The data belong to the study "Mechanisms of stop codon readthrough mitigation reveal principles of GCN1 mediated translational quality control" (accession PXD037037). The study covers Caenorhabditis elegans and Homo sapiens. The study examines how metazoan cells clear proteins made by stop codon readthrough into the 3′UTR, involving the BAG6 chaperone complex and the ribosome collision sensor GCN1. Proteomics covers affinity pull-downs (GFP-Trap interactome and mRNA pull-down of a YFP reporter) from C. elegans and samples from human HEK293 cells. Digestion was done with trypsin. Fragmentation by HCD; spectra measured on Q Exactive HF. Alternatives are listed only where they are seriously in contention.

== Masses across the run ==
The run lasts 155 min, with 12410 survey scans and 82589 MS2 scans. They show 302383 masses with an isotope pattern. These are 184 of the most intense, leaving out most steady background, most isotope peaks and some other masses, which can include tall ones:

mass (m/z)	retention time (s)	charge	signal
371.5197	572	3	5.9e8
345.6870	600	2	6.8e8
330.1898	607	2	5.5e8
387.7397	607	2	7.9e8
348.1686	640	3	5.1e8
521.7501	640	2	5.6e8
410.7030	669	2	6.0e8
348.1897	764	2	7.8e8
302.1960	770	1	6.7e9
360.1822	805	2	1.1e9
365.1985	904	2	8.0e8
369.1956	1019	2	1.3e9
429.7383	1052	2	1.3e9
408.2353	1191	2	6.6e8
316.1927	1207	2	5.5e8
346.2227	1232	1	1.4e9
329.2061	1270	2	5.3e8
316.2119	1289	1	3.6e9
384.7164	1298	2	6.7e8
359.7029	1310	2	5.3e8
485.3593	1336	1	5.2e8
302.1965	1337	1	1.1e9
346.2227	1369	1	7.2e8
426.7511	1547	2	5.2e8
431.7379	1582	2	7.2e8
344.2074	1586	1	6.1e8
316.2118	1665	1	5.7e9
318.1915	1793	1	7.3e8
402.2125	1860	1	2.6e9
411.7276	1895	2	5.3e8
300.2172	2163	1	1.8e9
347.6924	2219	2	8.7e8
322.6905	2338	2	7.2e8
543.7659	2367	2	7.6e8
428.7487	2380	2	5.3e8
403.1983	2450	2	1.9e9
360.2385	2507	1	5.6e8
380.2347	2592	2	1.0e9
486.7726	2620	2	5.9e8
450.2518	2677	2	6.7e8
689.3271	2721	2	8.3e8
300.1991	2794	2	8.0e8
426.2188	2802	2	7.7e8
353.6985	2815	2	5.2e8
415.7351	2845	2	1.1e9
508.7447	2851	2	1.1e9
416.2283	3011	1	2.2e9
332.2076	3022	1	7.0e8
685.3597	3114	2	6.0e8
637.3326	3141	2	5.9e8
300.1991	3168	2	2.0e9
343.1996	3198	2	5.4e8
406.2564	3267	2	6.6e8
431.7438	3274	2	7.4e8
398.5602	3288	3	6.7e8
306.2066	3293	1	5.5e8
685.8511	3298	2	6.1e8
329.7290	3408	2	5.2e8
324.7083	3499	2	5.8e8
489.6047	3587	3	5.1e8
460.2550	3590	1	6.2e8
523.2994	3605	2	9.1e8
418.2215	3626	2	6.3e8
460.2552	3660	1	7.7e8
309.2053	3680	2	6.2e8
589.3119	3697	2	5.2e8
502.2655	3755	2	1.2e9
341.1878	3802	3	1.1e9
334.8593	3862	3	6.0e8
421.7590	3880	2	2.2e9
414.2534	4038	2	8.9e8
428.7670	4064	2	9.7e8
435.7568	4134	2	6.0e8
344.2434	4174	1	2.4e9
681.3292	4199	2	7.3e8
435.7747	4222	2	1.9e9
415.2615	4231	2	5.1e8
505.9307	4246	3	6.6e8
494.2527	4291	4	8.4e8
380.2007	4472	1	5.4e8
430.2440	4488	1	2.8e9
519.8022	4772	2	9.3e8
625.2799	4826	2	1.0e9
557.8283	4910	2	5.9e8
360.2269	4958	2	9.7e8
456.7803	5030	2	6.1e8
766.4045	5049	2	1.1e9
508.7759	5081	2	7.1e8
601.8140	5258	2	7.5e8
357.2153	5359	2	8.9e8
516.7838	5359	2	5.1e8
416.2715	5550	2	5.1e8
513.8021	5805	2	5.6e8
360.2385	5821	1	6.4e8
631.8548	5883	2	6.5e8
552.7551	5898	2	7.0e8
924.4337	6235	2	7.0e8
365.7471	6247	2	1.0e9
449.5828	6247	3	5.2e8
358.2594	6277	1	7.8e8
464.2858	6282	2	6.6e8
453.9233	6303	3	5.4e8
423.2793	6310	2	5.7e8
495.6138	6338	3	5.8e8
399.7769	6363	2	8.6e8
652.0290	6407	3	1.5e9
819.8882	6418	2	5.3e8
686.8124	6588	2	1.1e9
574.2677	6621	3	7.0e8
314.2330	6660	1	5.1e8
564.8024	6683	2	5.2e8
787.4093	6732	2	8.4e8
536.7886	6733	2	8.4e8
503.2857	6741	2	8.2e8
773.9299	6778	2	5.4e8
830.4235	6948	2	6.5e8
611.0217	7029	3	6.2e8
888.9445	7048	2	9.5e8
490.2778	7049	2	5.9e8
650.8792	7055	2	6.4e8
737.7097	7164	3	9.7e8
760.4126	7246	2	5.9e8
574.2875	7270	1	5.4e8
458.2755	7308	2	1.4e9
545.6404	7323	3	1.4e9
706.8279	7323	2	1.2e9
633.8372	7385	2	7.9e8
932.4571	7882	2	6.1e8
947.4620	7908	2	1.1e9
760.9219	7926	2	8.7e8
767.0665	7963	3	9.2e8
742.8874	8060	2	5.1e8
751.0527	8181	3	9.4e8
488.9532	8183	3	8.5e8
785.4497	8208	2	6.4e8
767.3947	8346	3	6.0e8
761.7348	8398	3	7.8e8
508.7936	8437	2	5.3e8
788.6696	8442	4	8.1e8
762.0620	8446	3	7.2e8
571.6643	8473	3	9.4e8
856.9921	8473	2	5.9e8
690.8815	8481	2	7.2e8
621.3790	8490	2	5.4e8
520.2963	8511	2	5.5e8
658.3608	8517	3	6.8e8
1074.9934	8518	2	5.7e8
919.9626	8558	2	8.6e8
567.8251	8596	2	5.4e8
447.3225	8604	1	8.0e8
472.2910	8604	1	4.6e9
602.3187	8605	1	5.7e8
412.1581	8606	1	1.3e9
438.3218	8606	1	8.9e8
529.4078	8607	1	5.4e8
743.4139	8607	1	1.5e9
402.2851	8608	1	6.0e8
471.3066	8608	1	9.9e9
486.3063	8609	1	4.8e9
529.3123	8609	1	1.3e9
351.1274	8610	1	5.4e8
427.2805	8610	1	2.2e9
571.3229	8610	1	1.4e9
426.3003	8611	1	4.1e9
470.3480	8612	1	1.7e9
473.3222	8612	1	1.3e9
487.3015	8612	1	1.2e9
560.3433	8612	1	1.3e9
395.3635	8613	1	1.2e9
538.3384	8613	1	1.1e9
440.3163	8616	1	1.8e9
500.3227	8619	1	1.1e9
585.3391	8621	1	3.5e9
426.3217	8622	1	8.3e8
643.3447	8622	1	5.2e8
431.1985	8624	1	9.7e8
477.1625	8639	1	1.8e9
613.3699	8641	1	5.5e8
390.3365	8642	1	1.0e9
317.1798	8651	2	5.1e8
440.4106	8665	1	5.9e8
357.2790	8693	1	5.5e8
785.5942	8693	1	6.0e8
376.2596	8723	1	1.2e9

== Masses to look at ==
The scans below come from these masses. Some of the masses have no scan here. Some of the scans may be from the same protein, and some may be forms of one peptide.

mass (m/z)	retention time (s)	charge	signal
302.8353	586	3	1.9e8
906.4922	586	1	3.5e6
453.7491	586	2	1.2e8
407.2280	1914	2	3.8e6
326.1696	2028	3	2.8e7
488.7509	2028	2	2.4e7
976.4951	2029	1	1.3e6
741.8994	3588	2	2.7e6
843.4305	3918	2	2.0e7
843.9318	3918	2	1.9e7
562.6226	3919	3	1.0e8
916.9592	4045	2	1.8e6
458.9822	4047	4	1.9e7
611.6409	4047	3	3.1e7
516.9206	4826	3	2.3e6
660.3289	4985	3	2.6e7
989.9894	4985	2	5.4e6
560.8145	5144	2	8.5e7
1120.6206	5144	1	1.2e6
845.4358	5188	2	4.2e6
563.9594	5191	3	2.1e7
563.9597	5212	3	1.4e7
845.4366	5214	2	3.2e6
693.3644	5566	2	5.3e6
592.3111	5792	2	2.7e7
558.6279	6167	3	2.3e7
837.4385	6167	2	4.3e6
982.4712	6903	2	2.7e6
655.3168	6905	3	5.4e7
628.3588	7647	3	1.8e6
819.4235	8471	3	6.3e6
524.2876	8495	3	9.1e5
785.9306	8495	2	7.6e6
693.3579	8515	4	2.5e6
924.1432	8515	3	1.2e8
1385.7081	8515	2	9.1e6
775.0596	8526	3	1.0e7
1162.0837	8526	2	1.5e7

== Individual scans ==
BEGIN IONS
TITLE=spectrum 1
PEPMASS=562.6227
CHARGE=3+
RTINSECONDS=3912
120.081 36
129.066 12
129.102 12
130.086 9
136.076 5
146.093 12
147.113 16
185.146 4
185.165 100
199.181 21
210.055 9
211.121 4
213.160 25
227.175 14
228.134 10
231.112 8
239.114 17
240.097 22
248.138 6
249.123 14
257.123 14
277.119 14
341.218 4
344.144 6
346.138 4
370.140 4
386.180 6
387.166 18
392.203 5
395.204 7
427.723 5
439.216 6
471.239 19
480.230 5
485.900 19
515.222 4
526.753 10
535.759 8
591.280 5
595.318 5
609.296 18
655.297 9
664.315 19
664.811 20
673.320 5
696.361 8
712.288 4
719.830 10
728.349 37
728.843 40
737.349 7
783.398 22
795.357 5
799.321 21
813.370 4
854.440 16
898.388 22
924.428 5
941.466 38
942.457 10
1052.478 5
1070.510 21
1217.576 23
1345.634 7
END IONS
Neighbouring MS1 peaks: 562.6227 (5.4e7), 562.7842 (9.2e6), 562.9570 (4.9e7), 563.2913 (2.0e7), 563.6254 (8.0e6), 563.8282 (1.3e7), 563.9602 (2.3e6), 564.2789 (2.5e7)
Annotation:
  147.113 y1+
  439.216 y3+
  595.318 y4+
  696.361 y5+
  783.398 y6+
  392.203 y6++
  854.440 y7+
  427.723 y7++
  941.466 y8+
  471.239 y8++
  1070.510 y9+
  535.759 y9++
  1217.576 y10+
  609.296 y10++
  1345.634 y11+
  673.320 y11++
  737.349 y12++
  213.160 b2+
  341.218 b3+
  129.102 y1-H2O+
  130.086 y1-NH3+
  526.753 y9-H2O++
  664.315 y11-H2O++
  664.811 y11-NH3++
  728.843 y12-NH3++
  185.165 a2+
  228.134 int(VQ)
  249.123 int(FE-CO)
  257.123 int(QQ)
  277.119 int(FE)
  120.081 imm F
  136.076 imm Y
ID: LVQQFESASTRYEK
Certainty: confident

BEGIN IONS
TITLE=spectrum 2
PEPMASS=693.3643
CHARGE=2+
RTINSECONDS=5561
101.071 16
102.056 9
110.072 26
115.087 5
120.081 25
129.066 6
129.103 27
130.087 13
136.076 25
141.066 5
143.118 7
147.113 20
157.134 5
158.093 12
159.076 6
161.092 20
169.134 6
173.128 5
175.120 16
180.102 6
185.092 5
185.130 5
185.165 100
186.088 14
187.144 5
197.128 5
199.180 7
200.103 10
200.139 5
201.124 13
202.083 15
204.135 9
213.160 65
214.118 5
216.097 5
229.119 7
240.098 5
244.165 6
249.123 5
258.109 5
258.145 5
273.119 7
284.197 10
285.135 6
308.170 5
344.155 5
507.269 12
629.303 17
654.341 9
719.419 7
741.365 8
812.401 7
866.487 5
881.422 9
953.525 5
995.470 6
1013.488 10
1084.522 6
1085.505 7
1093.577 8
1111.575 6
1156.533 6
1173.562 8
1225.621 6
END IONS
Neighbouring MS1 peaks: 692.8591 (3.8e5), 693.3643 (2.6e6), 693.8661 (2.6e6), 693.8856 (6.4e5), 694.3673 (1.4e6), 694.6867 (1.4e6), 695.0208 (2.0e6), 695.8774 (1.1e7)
Annotation:
  161.092 y2+
  1173.562 y12+
  213.160 b2+
  284.197 b3+
  719.419 b7+
  866.487 b8+
  953.525 b9+
  1111.575 b11+
  1225.621 b12+
  258.109 y3-NH3+
  344.155 y4-H2O+
  1084.522 y11-H2O+
  1085.505 y11-NH3+
  1156.533 y12-NH3+
  1093.577 b11-H2O+
  185.165 a2+
  141.066 int(SA-H2O)
  157.134 int(LA-CO)
  158.093 int(QG-CO)
  159.076 int(SA)
  185.130 int(LA)
  186.088 int(QG)
  200.103 int(AQ)
  202.083 int(SN)
  273.119 int(ASN)
  285.135 int(HF)
  308.170 int(GIH)
  101.071 imm Q
  110.072 imm H
  120.081 imm F
ID: VLAQGIHFSASNAA
Certainty: confident

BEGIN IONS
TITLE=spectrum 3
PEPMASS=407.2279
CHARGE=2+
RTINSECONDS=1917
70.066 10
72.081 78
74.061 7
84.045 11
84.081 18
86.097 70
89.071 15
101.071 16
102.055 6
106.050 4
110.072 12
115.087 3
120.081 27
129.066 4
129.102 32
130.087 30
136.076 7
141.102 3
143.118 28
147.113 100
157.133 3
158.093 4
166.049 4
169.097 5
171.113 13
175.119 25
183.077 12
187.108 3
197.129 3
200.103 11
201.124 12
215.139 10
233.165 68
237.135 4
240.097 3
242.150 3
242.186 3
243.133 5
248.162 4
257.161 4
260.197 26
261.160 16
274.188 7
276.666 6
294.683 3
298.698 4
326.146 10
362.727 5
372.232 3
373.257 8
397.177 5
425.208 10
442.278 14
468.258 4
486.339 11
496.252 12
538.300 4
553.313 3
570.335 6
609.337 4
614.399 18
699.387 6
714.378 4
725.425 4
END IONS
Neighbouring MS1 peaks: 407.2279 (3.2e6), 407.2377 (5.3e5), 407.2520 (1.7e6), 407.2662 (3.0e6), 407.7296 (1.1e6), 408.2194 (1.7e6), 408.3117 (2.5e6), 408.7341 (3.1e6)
Annotation:
  106.050 y1+
  714.378 y7+
  171.113 b2+
  496.252 b5+
  201.124 y2-H2O+
  538.300 y5-H2O+
  143.118 a2+
  468.258 a5+
  326.146 int(STH)
  72.081 imm V
  74.061 imm T
  86.097 imm L/I
  110.072 imm H
ID: VASTHVLS
Certainty: doubtful

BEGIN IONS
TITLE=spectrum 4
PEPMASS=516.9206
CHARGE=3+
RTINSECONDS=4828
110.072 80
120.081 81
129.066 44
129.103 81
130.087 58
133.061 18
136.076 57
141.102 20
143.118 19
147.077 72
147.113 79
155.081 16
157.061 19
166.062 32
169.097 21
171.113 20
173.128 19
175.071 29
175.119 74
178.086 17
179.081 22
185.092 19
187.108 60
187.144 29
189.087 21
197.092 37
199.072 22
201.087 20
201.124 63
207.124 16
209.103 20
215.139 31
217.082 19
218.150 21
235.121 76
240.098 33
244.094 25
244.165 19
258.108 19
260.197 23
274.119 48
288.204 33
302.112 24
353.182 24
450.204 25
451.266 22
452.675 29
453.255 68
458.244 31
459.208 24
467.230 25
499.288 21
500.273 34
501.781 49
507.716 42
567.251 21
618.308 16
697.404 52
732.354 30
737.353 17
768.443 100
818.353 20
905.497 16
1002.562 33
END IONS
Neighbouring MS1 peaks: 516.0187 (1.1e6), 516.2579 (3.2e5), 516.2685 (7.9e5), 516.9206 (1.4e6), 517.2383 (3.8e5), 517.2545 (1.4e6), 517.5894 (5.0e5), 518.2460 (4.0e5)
Annotation:
  175.119 y1+
  288.204 y2+
  451.266 y3+
  697.404 y5+
  768.443 y6+
  905.497 y7+
  453.255 y7++
  1002.562 y8+
  501.781 y8++
  175.071 b2+
  157.061 b2-H2O+
  147.077 a2+
  110.072 imm H
  120.081 imm F
  136.076 imm Y
ID: SSEQDPHAFVYIR
Certainty: confident

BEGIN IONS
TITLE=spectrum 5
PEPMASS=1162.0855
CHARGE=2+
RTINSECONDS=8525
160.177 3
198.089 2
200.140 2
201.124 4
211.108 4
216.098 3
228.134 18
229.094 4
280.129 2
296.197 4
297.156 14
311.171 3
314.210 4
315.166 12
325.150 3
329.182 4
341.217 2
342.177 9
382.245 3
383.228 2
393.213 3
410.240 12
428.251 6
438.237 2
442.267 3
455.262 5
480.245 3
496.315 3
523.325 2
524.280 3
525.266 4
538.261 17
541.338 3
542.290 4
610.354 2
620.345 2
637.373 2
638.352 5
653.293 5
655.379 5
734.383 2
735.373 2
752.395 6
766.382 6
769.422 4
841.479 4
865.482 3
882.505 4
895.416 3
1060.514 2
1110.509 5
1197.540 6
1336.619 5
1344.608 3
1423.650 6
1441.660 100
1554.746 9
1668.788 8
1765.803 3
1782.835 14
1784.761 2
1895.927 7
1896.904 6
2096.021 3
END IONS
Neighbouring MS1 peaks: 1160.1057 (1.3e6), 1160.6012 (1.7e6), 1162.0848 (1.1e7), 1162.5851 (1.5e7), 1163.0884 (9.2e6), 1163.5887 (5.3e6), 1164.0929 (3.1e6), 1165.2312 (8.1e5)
Annotation:
  538.261 y4+
  653.293 y5+
  895.416 y7+
  1110.509 y9+
  1197.540 y10+
  1344.608 y11+
  1441.660 y12+
  1554.746 y13+
  1668.788 y14+
  1782.835 y15+
  1895.927 y16+
  2096.021 y18+
  228.134 b2+
  315.166 b3+
  428.251 b4+
  541.338 b5+
  655.379 b6+
  769.422 b7+
  882.505 b8+
  1423.650 y12-H2O+
  1765.803 y15-NH3+
  211.108 b2-NH3+
  297.156 b3-H2O+
  410.240 b4-H2O+
  523.325 b5-H2O+
  637.373 b6-H2O+
  638.352 b6-NH3+
  752.395 b7-NH3+
  865.482 b8-NH3+
  200.140 a2+
  198.089 int(QS-H2O)
  201.124 int(SL)
  216.098 int(QS)
  229.094 int(NN)
  296.197 int(SLL-H2O)
  311.171 int(QSL-H2O)
  314.210 int(SLL)
  329.182 int(QSL)
  341.217 int(LLN)
  342.177 int(LNN)
  442.267 int(QSLL)
  455.262 int(LLNN)
ID: VQSLLNNIPFSSQEIDRFES
Certainty: confident

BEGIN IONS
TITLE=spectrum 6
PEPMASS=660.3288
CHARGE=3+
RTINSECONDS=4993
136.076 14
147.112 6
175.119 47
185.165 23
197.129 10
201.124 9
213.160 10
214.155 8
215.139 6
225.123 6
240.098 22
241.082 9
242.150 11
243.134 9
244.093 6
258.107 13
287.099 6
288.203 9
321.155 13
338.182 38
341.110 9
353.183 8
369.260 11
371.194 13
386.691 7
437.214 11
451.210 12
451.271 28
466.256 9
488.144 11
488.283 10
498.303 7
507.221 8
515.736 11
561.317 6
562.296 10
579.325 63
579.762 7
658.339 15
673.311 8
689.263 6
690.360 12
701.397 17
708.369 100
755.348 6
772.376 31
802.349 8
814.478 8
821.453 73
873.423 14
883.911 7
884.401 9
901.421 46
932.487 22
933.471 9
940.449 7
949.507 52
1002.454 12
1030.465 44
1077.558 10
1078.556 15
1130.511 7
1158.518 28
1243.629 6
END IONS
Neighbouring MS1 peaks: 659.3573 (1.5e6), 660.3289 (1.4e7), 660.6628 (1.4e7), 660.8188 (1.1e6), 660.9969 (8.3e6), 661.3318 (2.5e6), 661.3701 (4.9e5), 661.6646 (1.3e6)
Annotation:
  175.119 y1+
  338.182 y2+
  451.271 y3+
  579.325 y4+
  708.369 y5+
  821.453 y6+
  949.507 y7+
  1078.556 y8+
  883.911 y13++
  940.449 y14++
  213.160 b2+
  369.260 b3+
  498.303 b4+
  658.339 b5+
  772.376 b6+
  386.691 b6++
  901.421 b7+
  451.210 b7++
  1030.465 b8+
  515.736 b8++
  1158.518 b9+
  579.762 b9++
  321.155 y2-NH3+
  561.317 y4-H2O+
  562.296 y4-NH3+
  690.360 y5-H2O+
  932.487 y7-NH3+
  466.256 y7-H2O++
  755.348 b6-NH3+
  884.401 b7-NH3+
  507.221 b8-NH3++
  185.165 a2+
  873.423 a7+
  214.155 int(QL-CO)
  215.139 int(LE-CO)
  225.123 int(LE-H2O)
  240.098 int(EQ-H2O)
  242.150 int(QL)
  243.134 int(LE)
  244.093 int(NE)
  258.107 int(EQ)
  353.183 int(EQL-H2O)
  371.194 int(EQL)
  136.076 imm Y
ID: VLREC(+57.02)NEEQLEQIYR
Certainty: confident

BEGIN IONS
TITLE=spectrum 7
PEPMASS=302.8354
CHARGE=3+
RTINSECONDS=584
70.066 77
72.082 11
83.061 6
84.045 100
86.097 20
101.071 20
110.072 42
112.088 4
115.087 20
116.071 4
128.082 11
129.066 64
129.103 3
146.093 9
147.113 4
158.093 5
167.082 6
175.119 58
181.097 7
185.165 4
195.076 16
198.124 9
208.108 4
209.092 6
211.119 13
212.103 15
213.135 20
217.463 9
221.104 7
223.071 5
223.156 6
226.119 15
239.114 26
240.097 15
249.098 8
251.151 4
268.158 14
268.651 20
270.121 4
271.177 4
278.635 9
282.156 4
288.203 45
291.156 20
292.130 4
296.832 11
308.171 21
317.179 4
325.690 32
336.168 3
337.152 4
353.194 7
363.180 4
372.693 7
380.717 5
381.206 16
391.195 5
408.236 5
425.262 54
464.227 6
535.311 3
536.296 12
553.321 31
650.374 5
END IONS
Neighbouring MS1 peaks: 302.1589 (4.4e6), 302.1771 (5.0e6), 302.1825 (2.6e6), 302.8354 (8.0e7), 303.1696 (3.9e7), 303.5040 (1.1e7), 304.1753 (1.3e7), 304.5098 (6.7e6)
Annotation:
  175.119 y1+
  288.203 y2+
  425.262 y3+
  213.135 y3++
  553.321 y4+
  650.374 y5+
  325.690 y5++
  217.463 y5+++
  158.093 y1-NH3+
  271.177 y2-NH3+
  408.236 y3-NH3+
  535.311 y4-H2O+
  536.296 y4-NH3+
  268.651 y4-NH3++
  317.179 y5-NH3++
  381.206 y6-NH3++
  239.114 b2-H2O+
  240.097 b2-NH3+
  336.168 b3-H2O+
  337.152 b3-NH3+
  464.227 b4-H2O+
  101.071 a1+
  296.832 precursor-H2O+++
  198.124 int(QP-CO)
  223.156 int(HI-CO)
  226.119 int(QP)
  251.151 int(HI)
  363.180 int(PQH)
  70.066 imm P
  84.045 imm Q-NH3
  86.097 imm L/I
  110.072 imm H
  112.088 imm R-NH3
ID: QQPQHIR
Certainty: confident

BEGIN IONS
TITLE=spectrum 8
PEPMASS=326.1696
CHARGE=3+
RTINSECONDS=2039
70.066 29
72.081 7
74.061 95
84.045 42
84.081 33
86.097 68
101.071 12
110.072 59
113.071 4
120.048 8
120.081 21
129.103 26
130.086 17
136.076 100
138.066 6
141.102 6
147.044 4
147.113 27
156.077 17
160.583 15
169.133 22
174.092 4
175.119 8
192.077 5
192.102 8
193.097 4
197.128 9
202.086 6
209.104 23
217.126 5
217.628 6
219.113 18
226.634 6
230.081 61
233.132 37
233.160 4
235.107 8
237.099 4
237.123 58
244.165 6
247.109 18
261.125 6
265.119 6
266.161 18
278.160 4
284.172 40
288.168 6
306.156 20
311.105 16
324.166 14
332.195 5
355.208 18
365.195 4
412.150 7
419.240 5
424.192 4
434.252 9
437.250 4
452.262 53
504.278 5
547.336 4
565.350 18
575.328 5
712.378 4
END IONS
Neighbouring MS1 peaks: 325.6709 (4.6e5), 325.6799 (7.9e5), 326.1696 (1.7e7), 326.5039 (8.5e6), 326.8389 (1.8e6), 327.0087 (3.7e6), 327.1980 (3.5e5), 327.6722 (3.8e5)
Annotation:
  147.113 y1+
  74.061 y1++
  284.172 y2+
  355.208 y3+
  452.262 y4+
  226.634 y4++
  565.350 y5+
  712.378 y6+
  265.119 b2+
  412.150 b3+
  129.103 y1-H2O+
  130.086 y1-NH3+
  266.161 y2-H2O+
  434.252 y4-H2O+
  247.109 b2-H2O+
  237.123 a2+
  209.104 int(AH)
  233.132 int(M(+15.99)L-CO)
  261.125 int(M(+15.99)L)
  306.156 int(PAH)
  311.105 int(YM(+15.99))
  419.240 int(LPAH)
  424.192 int(YM(+15.99)L)
  70.066 imm P
  84.081 imm K-NH3
  86.097 imm L/I
  110.072 imm H
  136.076 imm Y
ID: TYM(+15.99)LPAHK
Certainty: confident

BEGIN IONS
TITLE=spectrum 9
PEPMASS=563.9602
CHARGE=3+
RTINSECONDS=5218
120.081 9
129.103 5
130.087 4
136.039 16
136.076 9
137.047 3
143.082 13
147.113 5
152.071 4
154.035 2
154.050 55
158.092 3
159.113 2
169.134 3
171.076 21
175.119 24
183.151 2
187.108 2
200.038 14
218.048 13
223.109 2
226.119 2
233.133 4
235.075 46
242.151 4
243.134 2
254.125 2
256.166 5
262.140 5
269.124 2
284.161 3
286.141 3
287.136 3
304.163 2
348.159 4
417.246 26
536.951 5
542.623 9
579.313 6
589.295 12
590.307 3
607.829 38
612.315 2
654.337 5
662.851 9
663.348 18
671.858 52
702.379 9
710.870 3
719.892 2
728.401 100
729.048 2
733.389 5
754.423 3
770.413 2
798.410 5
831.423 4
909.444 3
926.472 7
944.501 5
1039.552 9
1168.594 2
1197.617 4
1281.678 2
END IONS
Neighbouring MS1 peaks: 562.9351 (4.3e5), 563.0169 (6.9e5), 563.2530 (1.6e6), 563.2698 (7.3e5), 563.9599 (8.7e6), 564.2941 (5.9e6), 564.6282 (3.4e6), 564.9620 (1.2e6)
Annotation:
  175.119 y1+
  304.163 y2+
  417.246 y3+
  589.295 y5+
  702.379 y6+
  831.423 y7+
  944.501 y8+
  579.313 y10++
  607.829 y11++
  671.858 y12++
  728.401 y13++
  235.075 b2+
  348.159 b3+
  158.092 y1-NH3+
  287.136 y2-NH3+
  1197.617 y11-NH3+
  662.851 y12-H2O++
  663.348 y12-NH3++
  719.892 y13-NH3++
  171.076 b2-CH4SO+
  284.161 b3-CH4SO+
  542.623 precursor-CH4SO+++
  242.151 int(IQ)
  243.134 int(LE)
  286.141 int(IGD)
ID: SM(+15.99)IQGGRLEIGDIER
Certainty: confident

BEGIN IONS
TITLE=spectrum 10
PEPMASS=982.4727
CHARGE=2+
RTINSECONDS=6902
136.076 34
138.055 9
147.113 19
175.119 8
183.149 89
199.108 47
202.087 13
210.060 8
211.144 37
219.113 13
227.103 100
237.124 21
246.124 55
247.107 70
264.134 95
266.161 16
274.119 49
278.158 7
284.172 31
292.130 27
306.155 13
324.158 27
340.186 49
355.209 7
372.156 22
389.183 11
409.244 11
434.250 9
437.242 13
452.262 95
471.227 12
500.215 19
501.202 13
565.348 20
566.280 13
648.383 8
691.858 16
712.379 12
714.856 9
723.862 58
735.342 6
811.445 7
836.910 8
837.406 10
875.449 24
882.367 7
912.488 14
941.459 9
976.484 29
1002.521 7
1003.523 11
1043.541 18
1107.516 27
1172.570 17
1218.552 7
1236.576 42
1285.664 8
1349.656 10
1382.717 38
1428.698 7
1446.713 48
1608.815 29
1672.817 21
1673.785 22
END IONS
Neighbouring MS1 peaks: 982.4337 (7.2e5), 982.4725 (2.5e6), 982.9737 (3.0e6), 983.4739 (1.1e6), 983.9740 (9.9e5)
Relative to scan 8, this peptide measures about 987.44 Da heavier. Shared peaks include that scan's y1+, y2+, y3+, y4+, y5+ and y6+.
Annotation:
  147.113 y1+
  284.172 y2+
  355.209 y3+
  452.262 y4+
  565.348 y5+
  712.379 y6+
  875.449 y7+
  976.484 y8+
  1107.516 y9+
  1236.576 y10+
  1349.656 y11+
  1446.713 y12+
  723.862 y12++
  1672.817 y14+
  836.910 y14++
  292.130 b2+
  389.183 b3+
  266.161 y2-H2O+
  434.250 y4-H2O+
  648.383 y6-CH4SO+
  811.445 y7-CH4SO+
  912.488 y8-CH4SO+
  1043.541 y9-CH4SO+
  1218.552 y10-H2O+
  1285.664 y11-CH4SO+
  1382.717 y12-CH4SO+
  1428.698 y12-H2O+
  691.858 y12-CH4SO++
  714.856 y12-H2O++
  1608.815 y14-CH4SO+
  274.119 b2-H2O+
  372.156 b3-NH3+
  500.215 b4-H2O+
  501.202 b4-NH3+
  264.134 a2+
  183.149 int(PI-CO)
  199.108 int(PE-CO)
  211.144 int(PI)
  227.103 int(PE)
  306.155 int(PAH)
  324.158 int(PEP)
  340.186 int(EPI)
  437.242 int(PEPI)
  471.227 int(PIEM)
  566.280 int(PEPIE)
  735.342 int(PIEMTY)
  136.076 imm Y
  837.406 y14++ iso1
ID: QYPEPIEMTYM(+15.99)LPAHK
Certainty: confident

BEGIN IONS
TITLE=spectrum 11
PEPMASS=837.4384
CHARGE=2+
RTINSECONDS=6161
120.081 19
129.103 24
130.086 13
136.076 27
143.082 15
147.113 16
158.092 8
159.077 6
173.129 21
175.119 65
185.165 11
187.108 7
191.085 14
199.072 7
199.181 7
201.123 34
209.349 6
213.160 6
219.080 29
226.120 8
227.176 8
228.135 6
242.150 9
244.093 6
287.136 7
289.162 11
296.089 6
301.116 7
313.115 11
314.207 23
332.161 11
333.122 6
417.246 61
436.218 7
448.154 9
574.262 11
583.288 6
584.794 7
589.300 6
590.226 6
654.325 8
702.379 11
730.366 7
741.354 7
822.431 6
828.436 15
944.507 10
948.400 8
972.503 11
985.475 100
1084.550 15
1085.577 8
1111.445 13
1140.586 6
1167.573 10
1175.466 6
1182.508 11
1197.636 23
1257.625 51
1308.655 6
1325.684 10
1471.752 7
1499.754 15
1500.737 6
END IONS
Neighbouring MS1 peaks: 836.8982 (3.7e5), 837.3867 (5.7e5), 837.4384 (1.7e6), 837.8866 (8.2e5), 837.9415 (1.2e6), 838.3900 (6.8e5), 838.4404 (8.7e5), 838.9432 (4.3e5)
Against scan 9, the neutral mass is about 16.00 Da lighter. The peaks in common include scan 9's y1+, y3+, y5+, y6+ and y8+. Moved by the same mass: scan 9's b2+ to 219.080, b3+ to 332.161.
Annotation:
  175.119 y1+
  417.246 y3+
  589.300 y5+
  702.379 y6+
  944.507 y8+
  219.080 b2+
  332.161 b3+
  574.262 b6+
  730.366 b7+
  972.503 b9+
  1085.577 b10+
  1257.625 b12+
  1499.754 b14+
  158.092 y1-NH3+
  287.136 y2-NH3+
  1325.684 y12-NH3+
  191.085 a2+
  1471.752 a14+
  828.436 precursor-H2O++
  242.150 int(IQ)
ID: SMIQGGRLEIGDIER
Certainty: confident

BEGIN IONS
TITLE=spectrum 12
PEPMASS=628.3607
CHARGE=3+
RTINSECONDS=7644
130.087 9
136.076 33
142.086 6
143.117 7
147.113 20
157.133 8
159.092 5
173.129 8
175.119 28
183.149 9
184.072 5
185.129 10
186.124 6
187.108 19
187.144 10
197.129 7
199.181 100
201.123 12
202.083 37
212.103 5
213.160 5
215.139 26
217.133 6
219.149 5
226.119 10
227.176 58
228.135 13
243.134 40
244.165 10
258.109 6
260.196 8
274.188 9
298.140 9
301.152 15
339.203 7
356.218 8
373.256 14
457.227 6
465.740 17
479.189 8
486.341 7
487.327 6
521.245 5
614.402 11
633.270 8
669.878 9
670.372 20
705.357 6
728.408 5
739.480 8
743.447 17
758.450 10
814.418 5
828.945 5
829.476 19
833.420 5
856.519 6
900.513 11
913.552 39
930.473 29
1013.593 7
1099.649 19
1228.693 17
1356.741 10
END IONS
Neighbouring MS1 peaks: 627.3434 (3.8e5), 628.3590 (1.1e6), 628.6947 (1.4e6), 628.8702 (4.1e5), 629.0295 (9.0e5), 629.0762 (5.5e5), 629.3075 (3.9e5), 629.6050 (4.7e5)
Annotation:
  175.119 y1+
  274.188 y2+
  373.256 y3+
  486.341 y4+
  614.402 y5+
  743.447 y6+
  856.519 y7+
  913.552 y8+
  1099.649 y9+
  1228.693 y10+
  1356.741 y11+
  728.408 y12++
  828.945 y14++
  227.176 b2+
  669.878 y11-H2O++
  670.372 y11-NH3++
  199.181 a2+
  173.129 int(LS-CO)
  184.072 int(SN-H2O)
  201.123 int(LS)
  202.083 int(SN)
  213.160 int(IV)
  215.139 int(LE-CO)
  228.135 int(VQ)
  243.134 int(LE)
  258.109 int(QE)
  301.152 int(SNV)
ID: LLSNVQEK(+58.01)GLEQIVVR
Certainty: leaning

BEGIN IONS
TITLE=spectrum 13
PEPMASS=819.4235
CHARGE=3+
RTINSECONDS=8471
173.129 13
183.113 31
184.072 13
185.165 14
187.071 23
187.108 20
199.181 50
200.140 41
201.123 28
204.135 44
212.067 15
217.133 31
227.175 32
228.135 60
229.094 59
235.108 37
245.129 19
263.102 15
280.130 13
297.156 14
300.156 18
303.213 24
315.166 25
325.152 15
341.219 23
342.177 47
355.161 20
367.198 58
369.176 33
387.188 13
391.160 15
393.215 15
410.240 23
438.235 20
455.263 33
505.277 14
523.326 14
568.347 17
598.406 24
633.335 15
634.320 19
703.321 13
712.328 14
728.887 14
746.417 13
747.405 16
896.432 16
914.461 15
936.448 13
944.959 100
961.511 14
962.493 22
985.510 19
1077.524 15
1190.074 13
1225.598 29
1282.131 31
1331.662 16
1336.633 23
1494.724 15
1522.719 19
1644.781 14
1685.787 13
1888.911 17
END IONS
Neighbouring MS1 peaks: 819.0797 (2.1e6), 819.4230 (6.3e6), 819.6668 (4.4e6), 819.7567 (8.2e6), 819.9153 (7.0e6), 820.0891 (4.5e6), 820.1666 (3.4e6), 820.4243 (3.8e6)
Annotation:
  204.135 y2+
  367.198 y3+
  985.510 y8+
  1644.781 y14+
  896.432 y15++
  1888.911 y16+
  944.959 y16++
  227.175 b2+
  341.219 b3+
  455.263 b4+
  568.347 b5+
  187.108 y2-NH3+
  936.448 y16-NH3++
  438.235 b4-NH3+
  199.181 a2+
  342.177 int(LNN)
ID: LLNNIPFSSQEIDRFESVYGK
Certainty: fairly confident

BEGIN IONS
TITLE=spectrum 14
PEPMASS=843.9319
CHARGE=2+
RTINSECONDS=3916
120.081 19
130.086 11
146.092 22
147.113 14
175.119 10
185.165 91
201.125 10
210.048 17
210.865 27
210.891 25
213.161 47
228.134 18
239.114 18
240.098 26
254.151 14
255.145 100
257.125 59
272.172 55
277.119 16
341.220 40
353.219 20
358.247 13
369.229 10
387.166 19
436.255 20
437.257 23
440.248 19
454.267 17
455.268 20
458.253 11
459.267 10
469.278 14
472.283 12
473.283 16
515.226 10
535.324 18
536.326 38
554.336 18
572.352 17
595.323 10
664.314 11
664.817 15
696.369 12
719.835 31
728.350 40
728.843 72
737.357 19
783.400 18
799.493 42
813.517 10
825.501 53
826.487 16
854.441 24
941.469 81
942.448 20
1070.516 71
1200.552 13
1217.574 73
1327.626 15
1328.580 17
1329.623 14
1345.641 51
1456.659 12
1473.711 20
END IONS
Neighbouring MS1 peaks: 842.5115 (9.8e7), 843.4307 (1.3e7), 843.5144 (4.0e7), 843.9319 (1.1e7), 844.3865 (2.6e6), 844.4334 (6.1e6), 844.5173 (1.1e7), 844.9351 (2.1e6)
Annotation:
  147.113 y1+
  595.323 y4+
  696.369 y5+
  783.400 y6+
  854.441 y7+
  941.469 y8+
  1070.516 y9+
  1217.574 y10+
  1345.641 y11+
  1473.711 y12+
  737.357 y12++
  213.161 b2+
  341.220 b3+
  469.278 b4+
  130.086 y1-NH3+
  1200.552 y10-NH3+
  1327.626 y11-H2O+
  664.314 y11-H2O++
  664.817 y11-NH3++
  1456.659 y12-NH3+
  728.843 y12-NH3++
  185.165 a2+
  228.134 int(VQ)
  257.125 int(QQ)
  277.119 int(FE)
  120.081 imm F
ID: LVQQFESASTRYEK isolated at M+1
Certainty: confident

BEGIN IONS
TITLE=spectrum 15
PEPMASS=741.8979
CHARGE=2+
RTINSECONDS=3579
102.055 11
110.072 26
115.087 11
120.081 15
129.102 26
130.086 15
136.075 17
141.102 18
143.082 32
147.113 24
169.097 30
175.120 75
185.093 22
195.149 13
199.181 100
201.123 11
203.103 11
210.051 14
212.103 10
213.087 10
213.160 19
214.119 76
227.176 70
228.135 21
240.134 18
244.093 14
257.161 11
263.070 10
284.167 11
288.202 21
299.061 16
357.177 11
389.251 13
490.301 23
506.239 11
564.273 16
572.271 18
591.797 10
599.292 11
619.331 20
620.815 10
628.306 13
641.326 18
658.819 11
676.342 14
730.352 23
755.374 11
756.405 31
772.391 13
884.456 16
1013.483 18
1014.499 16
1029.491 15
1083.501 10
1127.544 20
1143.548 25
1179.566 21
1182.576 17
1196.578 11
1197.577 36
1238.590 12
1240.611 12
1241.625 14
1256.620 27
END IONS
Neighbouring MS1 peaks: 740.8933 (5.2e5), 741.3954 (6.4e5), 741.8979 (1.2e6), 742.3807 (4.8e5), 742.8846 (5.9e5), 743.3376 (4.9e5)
Annotation:
  175.120 y1+
  288.202 y2+
  389.251 y3+
  490.301 y4+
  619.331 y5+
  772.391 y6+
  1029.491 y8+
  1143.548 y9+
  572.271 y9++
  1256.620 y10+
  227.176 b2+
  755.374 y6-NH3+
  506.239 y8-H2O++
  1238.590 y10-H2O+
  676.342 y11-H2O++
  199.181 a2+
  357.177 int(LNE)
  102.055 imm E
  110.072 imm H
ID: IILNEQH(+15.99)ETTIR
Certainty: tentative

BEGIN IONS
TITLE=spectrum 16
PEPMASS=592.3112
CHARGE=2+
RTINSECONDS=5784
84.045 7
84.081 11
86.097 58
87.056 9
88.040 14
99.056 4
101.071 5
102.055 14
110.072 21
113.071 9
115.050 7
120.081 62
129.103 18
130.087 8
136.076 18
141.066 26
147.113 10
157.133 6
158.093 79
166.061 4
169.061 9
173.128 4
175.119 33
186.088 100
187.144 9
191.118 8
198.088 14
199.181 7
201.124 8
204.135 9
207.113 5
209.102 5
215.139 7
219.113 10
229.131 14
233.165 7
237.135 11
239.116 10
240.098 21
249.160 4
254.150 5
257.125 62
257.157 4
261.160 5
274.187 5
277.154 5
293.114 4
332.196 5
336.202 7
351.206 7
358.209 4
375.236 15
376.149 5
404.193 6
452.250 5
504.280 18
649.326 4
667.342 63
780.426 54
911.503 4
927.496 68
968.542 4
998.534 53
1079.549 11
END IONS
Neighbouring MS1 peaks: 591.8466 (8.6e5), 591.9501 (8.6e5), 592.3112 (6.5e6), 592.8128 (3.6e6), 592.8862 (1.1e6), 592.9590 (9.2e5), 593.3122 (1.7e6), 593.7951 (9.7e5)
Annotation:
  175.119 y1+
  274.187 y2+
  375.236 y3+
  504.280 y4+
  667.342 y5+
  780.426 y6+
  927.496 y7+
  998.534 y8+
  186.088 b2+
  257.125 b3+
  404.193 b4+
  358.209 y3-NH3+
  649.326 y5-H2O+
  169.061 b2-NH3+
  239.116 b3-H2O+
  240.098 b3-NH3+
  87.056 a1+
  158.093 a2+
  229.131 a3+
  173.128 int(TV-CO)
  191.118 int(AF-CO)
  201.124 int(TV)
  219.113 int(AF)
  233.165 int(FL-CO)
  249.160 int(LY-CO)
  261.160 int(FL)
  277.154 int(LY)
  293.114 int(YE)
  332.196 int(AFL)
  84.045 imm E-H2O
  86.097 imm L/I
  102.055 imm E
  120.081 imm F
  136.076 imm Y
ID: NAAFLYETVR
Certainty: confident

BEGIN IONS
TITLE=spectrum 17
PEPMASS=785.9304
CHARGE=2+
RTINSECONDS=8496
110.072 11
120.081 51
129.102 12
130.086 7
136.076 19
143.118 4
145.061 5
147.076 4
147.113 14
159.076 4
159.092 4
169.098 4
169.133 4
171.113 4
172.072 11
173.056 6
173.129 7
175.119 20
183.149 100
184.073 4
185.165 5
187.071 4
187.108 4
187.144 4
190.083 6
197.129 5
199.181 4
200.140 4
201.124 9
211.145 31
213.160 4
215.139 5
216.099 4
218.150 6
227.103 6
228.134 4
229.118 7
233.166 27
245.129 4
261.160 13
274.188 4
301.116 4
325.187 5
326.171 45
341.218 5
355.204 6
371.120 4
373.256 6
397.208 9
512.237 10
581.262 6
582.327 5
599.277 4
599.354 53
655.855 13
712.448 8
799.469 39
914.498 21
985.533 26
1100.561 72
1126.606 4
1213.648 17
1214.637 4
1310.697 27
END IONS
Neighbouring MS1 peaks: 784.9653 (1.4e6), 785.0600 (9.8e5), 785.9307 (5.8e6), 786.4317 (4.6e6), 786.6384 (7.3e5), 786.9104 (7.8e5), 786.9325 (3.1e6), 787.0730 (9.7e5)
Annotation:
  175.119 y1+
  274.188 y2+
  373.256 y3+
  599.354 y5+
  799.469 y7+
  914.498 y8+
  985.533 y9+
  1100.561 y10+
  1213.648 y11+
  1310.697 y12+
  655.855 y12++
  261.160 b2+
  582.327 y5-NH3+
  233.166 a2+
  159.076 int(DA-CO)
  173.129 int(SI-CO)
  183.149 int(LP-CO)
  187.071 int(DA)
  201.124 int(SI)
  211.145 int(LP)
  227.103 int(PE)
  229.118 int(ID)
  326.171 int(PID)
  397.208 int(PIDA)
  512.237 int(PIDAD)
  120.081 imm F
ID: FLPIDADSIPEVVR
Certainty: confident

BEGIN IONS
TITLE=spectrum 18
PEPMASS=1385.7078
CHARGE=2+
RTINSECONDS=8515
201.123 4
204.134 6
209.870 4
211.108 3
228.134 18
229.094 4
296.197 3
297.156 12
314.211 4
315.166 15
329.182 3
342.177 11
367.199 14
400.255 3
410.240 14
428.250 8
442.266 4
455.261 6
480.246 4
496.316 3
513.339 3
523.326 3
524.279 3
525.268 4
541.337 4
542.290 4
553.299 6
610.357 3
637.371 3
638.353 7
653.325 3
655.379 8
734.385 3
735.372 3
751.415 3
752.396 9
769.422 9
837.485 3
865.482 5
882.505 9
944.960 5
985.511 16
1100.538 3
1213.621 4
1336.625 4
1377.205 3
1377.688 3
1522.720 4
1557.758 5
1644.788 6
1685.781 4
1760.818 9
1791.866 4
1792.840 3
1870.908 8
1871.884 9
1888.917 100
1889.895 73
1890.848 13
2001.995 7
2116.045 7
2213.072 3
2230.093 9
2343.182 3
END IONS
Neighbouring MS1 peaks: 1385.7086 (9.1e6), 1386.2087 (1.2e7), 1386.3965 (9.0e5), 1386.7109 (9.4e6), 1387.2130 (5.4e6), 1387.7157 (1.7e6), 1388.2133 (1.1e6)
Against scan 13, this peptide measures about 314.15 Da heavier. Shared peaks include scan 13's y2+, y3+, y8+, y14+, y16+ and y16++. Shifted by that mass: that scan's b2+ to 541.337 (b5+ here), b3+ to 655.379 (b6+ here), b4+ to 769.422 (b7+ here), b5+ to 882.505 (b8+ here).
Annotation:
  204.134 y2+
  367.199 y3+
  553.299 y5+
  985.511 y8+
  1100.538 y9+
  1213.621 y10+
  1557.758 y13+
  1644.788 y14+
  1791.866 y15+
  1888.917 y16+
  944.960 y16++
  2001.995 y17+
  2116.045 y18+
  2230.093 y19+
  2343.182 y20+
  228.134 b2+
  315.166 b3+
  428.250 b4+
  541.337 b5+
  655.379 b6+
  769.422 b7+
  882.505 b8+
  1870.908 y16-H2O+
  1871.884 y16-NH3+
  2213.072 y19-NH3+
  211.108 b2-NH3+
  297.156 b3-H2O+
  410.240 b4-H2O+
  523.326 b5-H2O+
  637.371 b6-H2O+
  638.353 b6-NH3+
  751.415 b7-H2O+
  752.396 b7-NH3+
  865.482 b8-NH3+
  400.255 a4+
  513.339 a5+
  1377.205 precursor-NH3++
  201.123 int(SL)
  229.094 int(NN)
  296.197 int(SLL-H2O)
  314.211 int(SLL)
  329.182 int(QSL)
  342.177 int(LNN)
  442.266 int(QSLL)
  455.261 int(LLNN)
ID: VQSLLNNIPFSSQEIDRFESVYGK
Certainty: confident

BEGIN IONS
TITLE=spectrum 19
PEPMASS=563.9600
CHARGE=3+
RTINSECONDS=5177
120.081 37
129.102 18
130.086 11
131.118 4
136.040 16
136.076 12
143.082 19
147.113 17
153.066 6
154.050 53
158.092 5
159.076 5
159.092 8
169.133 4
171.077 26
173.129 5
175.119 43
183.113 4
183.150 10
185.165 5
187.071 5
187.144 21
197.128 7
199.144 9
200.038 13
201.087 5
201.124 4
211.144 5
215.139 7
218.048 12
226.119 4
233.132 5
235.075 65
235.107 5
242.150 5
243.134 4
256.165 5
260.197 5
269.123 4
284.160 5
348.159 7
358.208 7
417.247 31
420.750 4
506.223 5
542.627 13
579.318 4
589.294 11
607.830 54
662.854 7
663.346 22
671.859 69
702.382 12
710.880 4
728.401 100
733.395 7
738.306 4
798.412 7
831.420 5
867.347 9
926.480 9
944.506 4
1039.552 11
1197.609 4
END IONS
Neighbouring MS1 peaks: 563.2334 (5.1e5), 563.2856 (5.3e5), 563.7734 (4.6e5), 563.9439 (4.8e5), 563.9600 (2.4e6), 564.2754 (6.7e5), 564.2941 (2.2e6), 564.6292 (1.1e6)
Same precursor as scan 9. The peaks in common include scan 9's y5+, y6+, y7+, y8+, y10++, y11++, y12++ and y13++.
Annotation:
  175.119 y1+
  417.247 y3+
  589.294 y5+
  702.382 y6+
  831.420 y7+
  944.506 y8+
  579.318 y10++
  607.830 y11++
  671.859 y12++
  728.401 y13++
  235.075 b2+
  348.159 b3+
  158.092 y1-NH3+
  662.854 y12-H2O++
  663.346 y12-NH3++
  171.077 b2-CH4SO+
  284.160 b3-CH4SO+
  542.627 precursor-CH4SO+++
  215.139 int(LE-CO)
  242.150 int(IQ)
  243.134 int(LE)
ID: SM(+15.99)IQGGRLEIGDIER
Certainty: confident

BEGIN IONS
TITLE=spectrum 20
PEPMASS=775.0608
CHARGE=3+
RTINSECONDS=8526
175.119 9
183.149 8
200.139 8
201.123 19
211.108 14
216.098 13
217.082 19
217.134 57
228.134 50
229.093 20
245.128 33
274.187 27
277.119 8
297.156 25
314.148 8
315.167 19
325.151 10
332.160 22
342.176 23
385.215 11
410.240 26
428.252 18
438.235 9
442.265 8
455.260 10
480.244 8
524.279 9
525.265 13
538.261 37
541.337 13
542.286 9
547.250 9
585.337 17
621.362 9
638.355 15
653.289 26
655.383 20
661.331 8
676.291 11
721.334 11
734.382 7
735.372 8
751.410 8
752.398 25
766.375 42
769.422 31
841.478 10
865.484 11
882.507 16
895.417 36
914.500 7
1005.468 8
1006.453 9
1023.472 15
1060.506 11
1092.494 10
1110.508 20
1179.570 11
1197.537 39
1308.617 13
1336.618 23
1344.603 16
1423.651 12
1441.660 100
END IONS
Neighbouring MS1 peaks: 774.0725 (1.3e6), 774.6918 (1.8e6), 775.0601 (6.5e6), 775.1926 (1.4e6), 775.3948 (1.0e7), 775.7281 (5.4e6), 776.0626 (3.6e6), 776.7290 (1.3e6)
The same neutral mass as scan 5, in a different charge state and at about the same time. Recurring here: that scan's b8+, y4+, y5+, y7+, y9+, y10+, y11+ and y12+.
Annotation:
  538.261 y4+
  653.289 y5+
  766.375 y6+
  895.417 y7+
  1023.472 y8+
  1110.508 y9+
  1197.537 y10+
  1344.603 y11+
  1441.660 y12+
  721.334 y12++
  228.134 b2+
  315.167 b3+
  428.252 b4+
  541.337 b5+
  655.383 b6+
  769.422 b7+
  882.507 b8+
  217.082 y2-H2O+
  1005.468 y8-H2O+
  1006.453 y8-NH3+
  1092.494 y9-H2O+
  547.250 y9-NH3++
  1423.651 y12-H2O+
  211.108 b2-NH3+
  297.156 b3-H2O+
  410.240 b4-H2O+
  638.355 b6-NH3+
  751.410 b7-H2O+
  752.398 b7-NH3+
  865.484 b8-NH3+
  200.139 a2+
  201.123 int(SL)
  216.098 int(QS)
  217.134 int(PF-CO)
  229.093 int(NN)
  245.128 int(PF)
  277.119 int(FE)
  314.148 int(PFS-H2O)
  332.160 int(PFS)
  342.176 int(LNN)
  442.265 int(QSLL)
  455.260 int(LLNN)
  676.291 int(PFSSQE)
ID: VQSLLNNIPFSSQEIDRFES
Certainty: confident

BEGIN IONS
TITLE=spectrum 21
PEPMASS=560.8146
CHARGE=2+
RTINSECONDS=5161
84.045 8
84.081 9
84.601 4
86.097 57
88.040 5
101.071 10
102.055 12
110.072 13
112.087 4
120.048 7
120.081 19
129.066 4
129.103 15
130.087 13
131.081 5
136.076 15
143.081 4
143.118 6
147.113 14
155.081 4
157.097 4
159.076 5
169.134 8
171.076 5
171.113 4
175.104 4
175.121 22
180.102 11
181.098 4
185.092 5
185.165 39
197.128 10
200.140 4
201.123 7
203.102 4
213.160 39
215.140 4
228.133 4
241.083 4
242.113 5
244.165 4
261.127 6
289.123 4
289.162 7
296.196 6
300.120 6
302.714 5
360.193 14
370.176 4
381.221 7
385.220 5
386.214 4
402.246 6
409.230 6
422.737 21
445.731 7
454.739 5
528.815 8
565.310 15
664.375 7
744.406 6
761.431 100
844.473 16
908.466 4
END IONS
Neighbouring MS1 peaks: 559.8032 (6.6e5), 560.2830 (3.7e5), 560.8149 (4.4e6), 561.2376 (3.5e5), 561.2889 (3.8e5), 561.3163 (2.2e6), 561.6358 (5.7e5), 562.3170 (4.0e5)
Annotation:
  175.121 y1+
  289.162 y2+
  402.246 y3+
  565.310 y4+
  664.375 y5+
  761.431 y6+
  381.221 y6++
  908.466 y7+
  454.739 y7++
  213.160 b2+
  360.193 b3+
  385.220 y3-NH3+
  744.406 y6-NH3+
  844.473 y7-CH4SO+
  422.737 y7-CH4SO++
  296.196 b3-CH4SO+
  185.165 a2+
  528.815 precursor-CH4SO++
  169.134 int(PV-CO)
  197.128 int(PV)
  200.140 int(LN-CO)
  228.133 int(LN)
  261.127 int(LM(+15.99))
  86.097 imm L/I
  112.087 imm R-NH3
  136.076 imm Y
ID: VLM(+15.99)PVYLNR
Certainty: confident

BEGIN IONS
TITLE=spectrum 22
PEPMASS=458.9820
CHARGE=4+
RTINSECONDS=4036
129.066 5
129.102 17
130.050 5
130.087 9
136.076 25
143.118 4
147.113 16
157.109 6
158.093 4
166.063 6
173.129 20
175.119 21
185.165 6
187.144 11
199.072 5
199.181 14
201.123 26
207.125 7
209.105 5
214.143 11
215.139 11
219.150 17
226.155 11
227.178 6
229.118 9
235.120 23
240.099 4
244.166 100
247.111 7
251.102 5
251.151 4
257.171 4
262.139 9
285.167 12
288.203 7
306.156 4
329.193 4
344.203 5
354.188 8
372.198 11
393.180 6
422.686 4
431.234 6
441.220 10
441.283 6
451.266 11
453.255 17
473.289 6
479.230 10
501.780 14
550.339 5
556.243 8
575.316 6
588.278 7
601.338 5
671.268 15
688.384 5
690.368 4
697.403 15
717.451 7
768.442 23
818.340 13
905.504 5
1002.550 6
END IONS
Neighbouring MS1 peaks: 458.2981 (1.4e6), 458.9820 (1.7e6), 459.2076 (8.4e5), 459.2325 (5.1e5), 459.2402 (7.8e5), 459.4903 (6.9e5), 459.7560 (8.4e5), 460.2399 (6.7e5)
Against scan 4, the neutral mass is about 284.16 Da heavier. The peaks in common include that scan's y2+, y3+, y5+, y6+, y7+, y7++, y8+ and y8++.
Annotation:
  175.119 y1+
  288.203 y2+
  451.266 y3+
  550.339 y4+
  697.403 y5+
  768.442 y6+
  905.504 y7+
  453.255 y7++
  1002.550 y8+
  501.780 y8++
  285.167 b2+
  372.198 b3+
  588.278 b5+
  157.109 y1-H2O+
  158.093 y1-NH3+
  354.188 b3-H2O+
  441.220 b4-H2O+
  257.171 a2+
  344.203 a3+
  306.156 int(PHA)
  136.076 imm Y
ID: RQSSEQDPHAFVYIR
Certainty: confident

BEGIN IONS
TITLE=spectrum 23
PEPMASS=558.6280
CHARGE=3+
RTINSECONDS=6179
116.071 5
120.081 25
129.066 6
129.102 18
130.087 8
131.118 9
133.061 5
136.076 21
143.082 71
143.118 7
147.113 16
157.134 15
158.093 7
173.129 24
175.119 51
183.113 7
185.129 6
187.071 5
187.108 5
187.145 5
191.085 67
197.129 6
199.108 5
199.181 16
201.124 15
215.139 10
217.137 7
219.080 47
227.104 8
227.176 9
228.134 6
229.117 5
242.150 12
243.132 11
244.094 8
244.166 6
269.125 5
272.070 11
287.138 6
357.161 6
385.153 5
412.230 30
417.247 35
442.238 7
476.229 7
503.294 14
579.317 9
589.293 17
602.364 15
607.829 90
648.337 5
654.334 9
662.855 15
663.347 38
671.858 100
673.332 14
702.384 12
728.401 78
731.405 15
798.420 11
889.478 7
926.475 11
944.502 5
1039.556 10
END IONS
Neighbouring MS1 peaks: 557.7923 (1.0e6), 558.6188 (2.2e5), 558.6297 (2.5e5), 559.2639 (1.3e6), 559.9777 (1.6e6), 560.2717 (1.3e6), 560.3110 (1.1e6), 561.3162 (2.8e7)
The same neutral mass as scan 11, in a different charge state and at about the same time. The peaks in common include that scan's b2+, y1+, y3+, y5+, y6+ and y8+.
Annotation:
  175.119 y1+
  417.247 y3+
  589.293 y5+
  702.384 y6+
  944.502 y8+
  579.317 y10++
  607.829 y11++
  671.858 y12++
  728.401 y13++
  219.080 b2+
  158.093 y1-NH3+
  287.138 y2-NH3+
  662.855 y12-H2O++
  663.347 y12-NH3++
  191.085 a2+
  201.124 int(DI-CO)
  215.139 int(LE-CO)
  229.117 int(DI)
  242.150 int(IQ)
  243.132 int(LE)
ID: SMIQGGRLEIGDIER
Certainty: confident

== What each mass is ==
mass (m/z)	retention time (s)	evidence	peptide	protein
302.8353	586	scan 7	QQPQHIR	vit-6
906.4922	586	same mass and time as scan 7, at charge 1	QQPQHIR	vit-6
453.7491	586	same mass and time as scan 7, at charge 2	QQPQHIR	vit-6
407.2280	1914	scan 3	VASTHVLS (only a guess)	vit-6, if the peptide is right
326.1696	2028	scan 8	TYM(+15.99)LPAHK	vit-6
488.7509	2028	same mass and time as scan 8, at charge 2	TYM(+15.99)LPAHK	vit-6
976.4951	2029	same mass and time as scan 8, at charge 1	TYM(+15.99)LPAHK	vit-6
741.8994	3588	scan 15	IILNEQH(+15.99)ETTIR (only a guess)	vit-6, if the peptide is right
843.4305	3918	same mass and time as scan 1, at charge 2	LVQQFESASTRYEK	vit-6
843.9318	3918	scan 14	LVQQFESASTRYEK isolated at M+1	vit-6
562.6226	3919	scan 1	LVQQFESASTRYEK	vit-6
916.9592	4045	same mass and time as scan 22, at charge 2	RQSSEQDPHAFVYIR	vit-6
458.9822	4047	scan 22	RQSSEQDPHAFVYIR	vit-6
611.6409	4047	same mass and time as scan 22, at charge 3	RQSSEQDPHAFVYIR	vit-6
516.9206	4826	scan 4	SSEQDPHAFVYIR	vit-6
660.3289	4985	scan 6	VLREC(+57.02)NEEQLEQIYR	vit-6
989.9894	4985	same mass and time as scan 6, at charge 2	VLREC(+57.02)NEEQLEQIYR	vit-6
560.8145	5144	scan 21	VLM(+15.99)PVYLNR	vit-6
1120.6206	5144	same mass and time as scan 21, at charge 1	VLM(+15.99)PVYLNR	vit-6
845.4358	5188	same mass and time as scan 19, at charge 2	SM(+15.99)IQGGRLEIGDIER	vit-6
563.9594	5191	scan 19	SM(+15.99)IQGGRLEIGDIER	vit-6
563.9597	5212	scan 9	SM(+15.99)IQGGRLEIGDIER	vit-6
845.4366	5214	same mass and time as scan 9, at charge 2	SM(+15.99)IQGGRLEIGDIER	vit-6
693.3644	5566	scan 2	VLAQGIHFSASNAA	vit-6
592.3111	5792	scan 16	NAAFLYETVR	vit-6
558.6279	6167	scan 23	SMIQGGRLEIGDIER	vit-6
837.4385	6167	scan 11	SMIQGGRLEIGDIER	vit-6
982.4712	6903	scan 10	QYPEPIEMTYM(+15.99)LPAHK	vit-6
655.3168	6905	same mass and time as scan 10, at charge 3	QYPEPIEMTYM(+15.99)LPAHK	vit-6
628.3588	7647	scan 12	LLSNVQEK(+58.01)GLEQIVVR (uncertain)	vit-6, if the peptide is right
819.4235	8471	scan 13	LLNNIPFSSQEIDRFESVYGK	vit-6
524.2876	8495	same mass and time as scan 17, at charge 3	FLPIDADSIPEVVR	vit-6
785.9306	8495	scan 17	FLPIDADSIPEVVR	vit-6
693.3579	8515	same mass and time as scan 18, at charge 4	VQSLLNNIPFSSQEIDRFESVYGK	vit-6
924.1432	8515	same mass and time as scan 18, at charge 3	VQSLLNNIPFSSQEIDRFESVYGK	vit-6
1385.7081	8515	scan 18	VQSLLNNIPFSSQEIDRFESVYGK	vit-6
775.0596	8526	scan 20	VQSLLNNIPFSSQEIDRFES	vit-6
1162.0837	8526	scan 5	VQSLLNNIPFSSQEIDRFES	vit-6

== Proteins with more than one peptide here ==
- Scans 1, 2, 4, 5, 6, 7, 8, 9, 10, 11, 13, 14, 16, 17, 18, 19, 20, 21, 22 and 23: 15 peptides of Vitellogenin-6 (vit-6, P18948). These scans cover residues 380-394, 523-536, 590-605, 663-686, 790-804, 812-861 and 990-1005 of its 1651 residues. Scans 3, 12 and 15 may belong here too.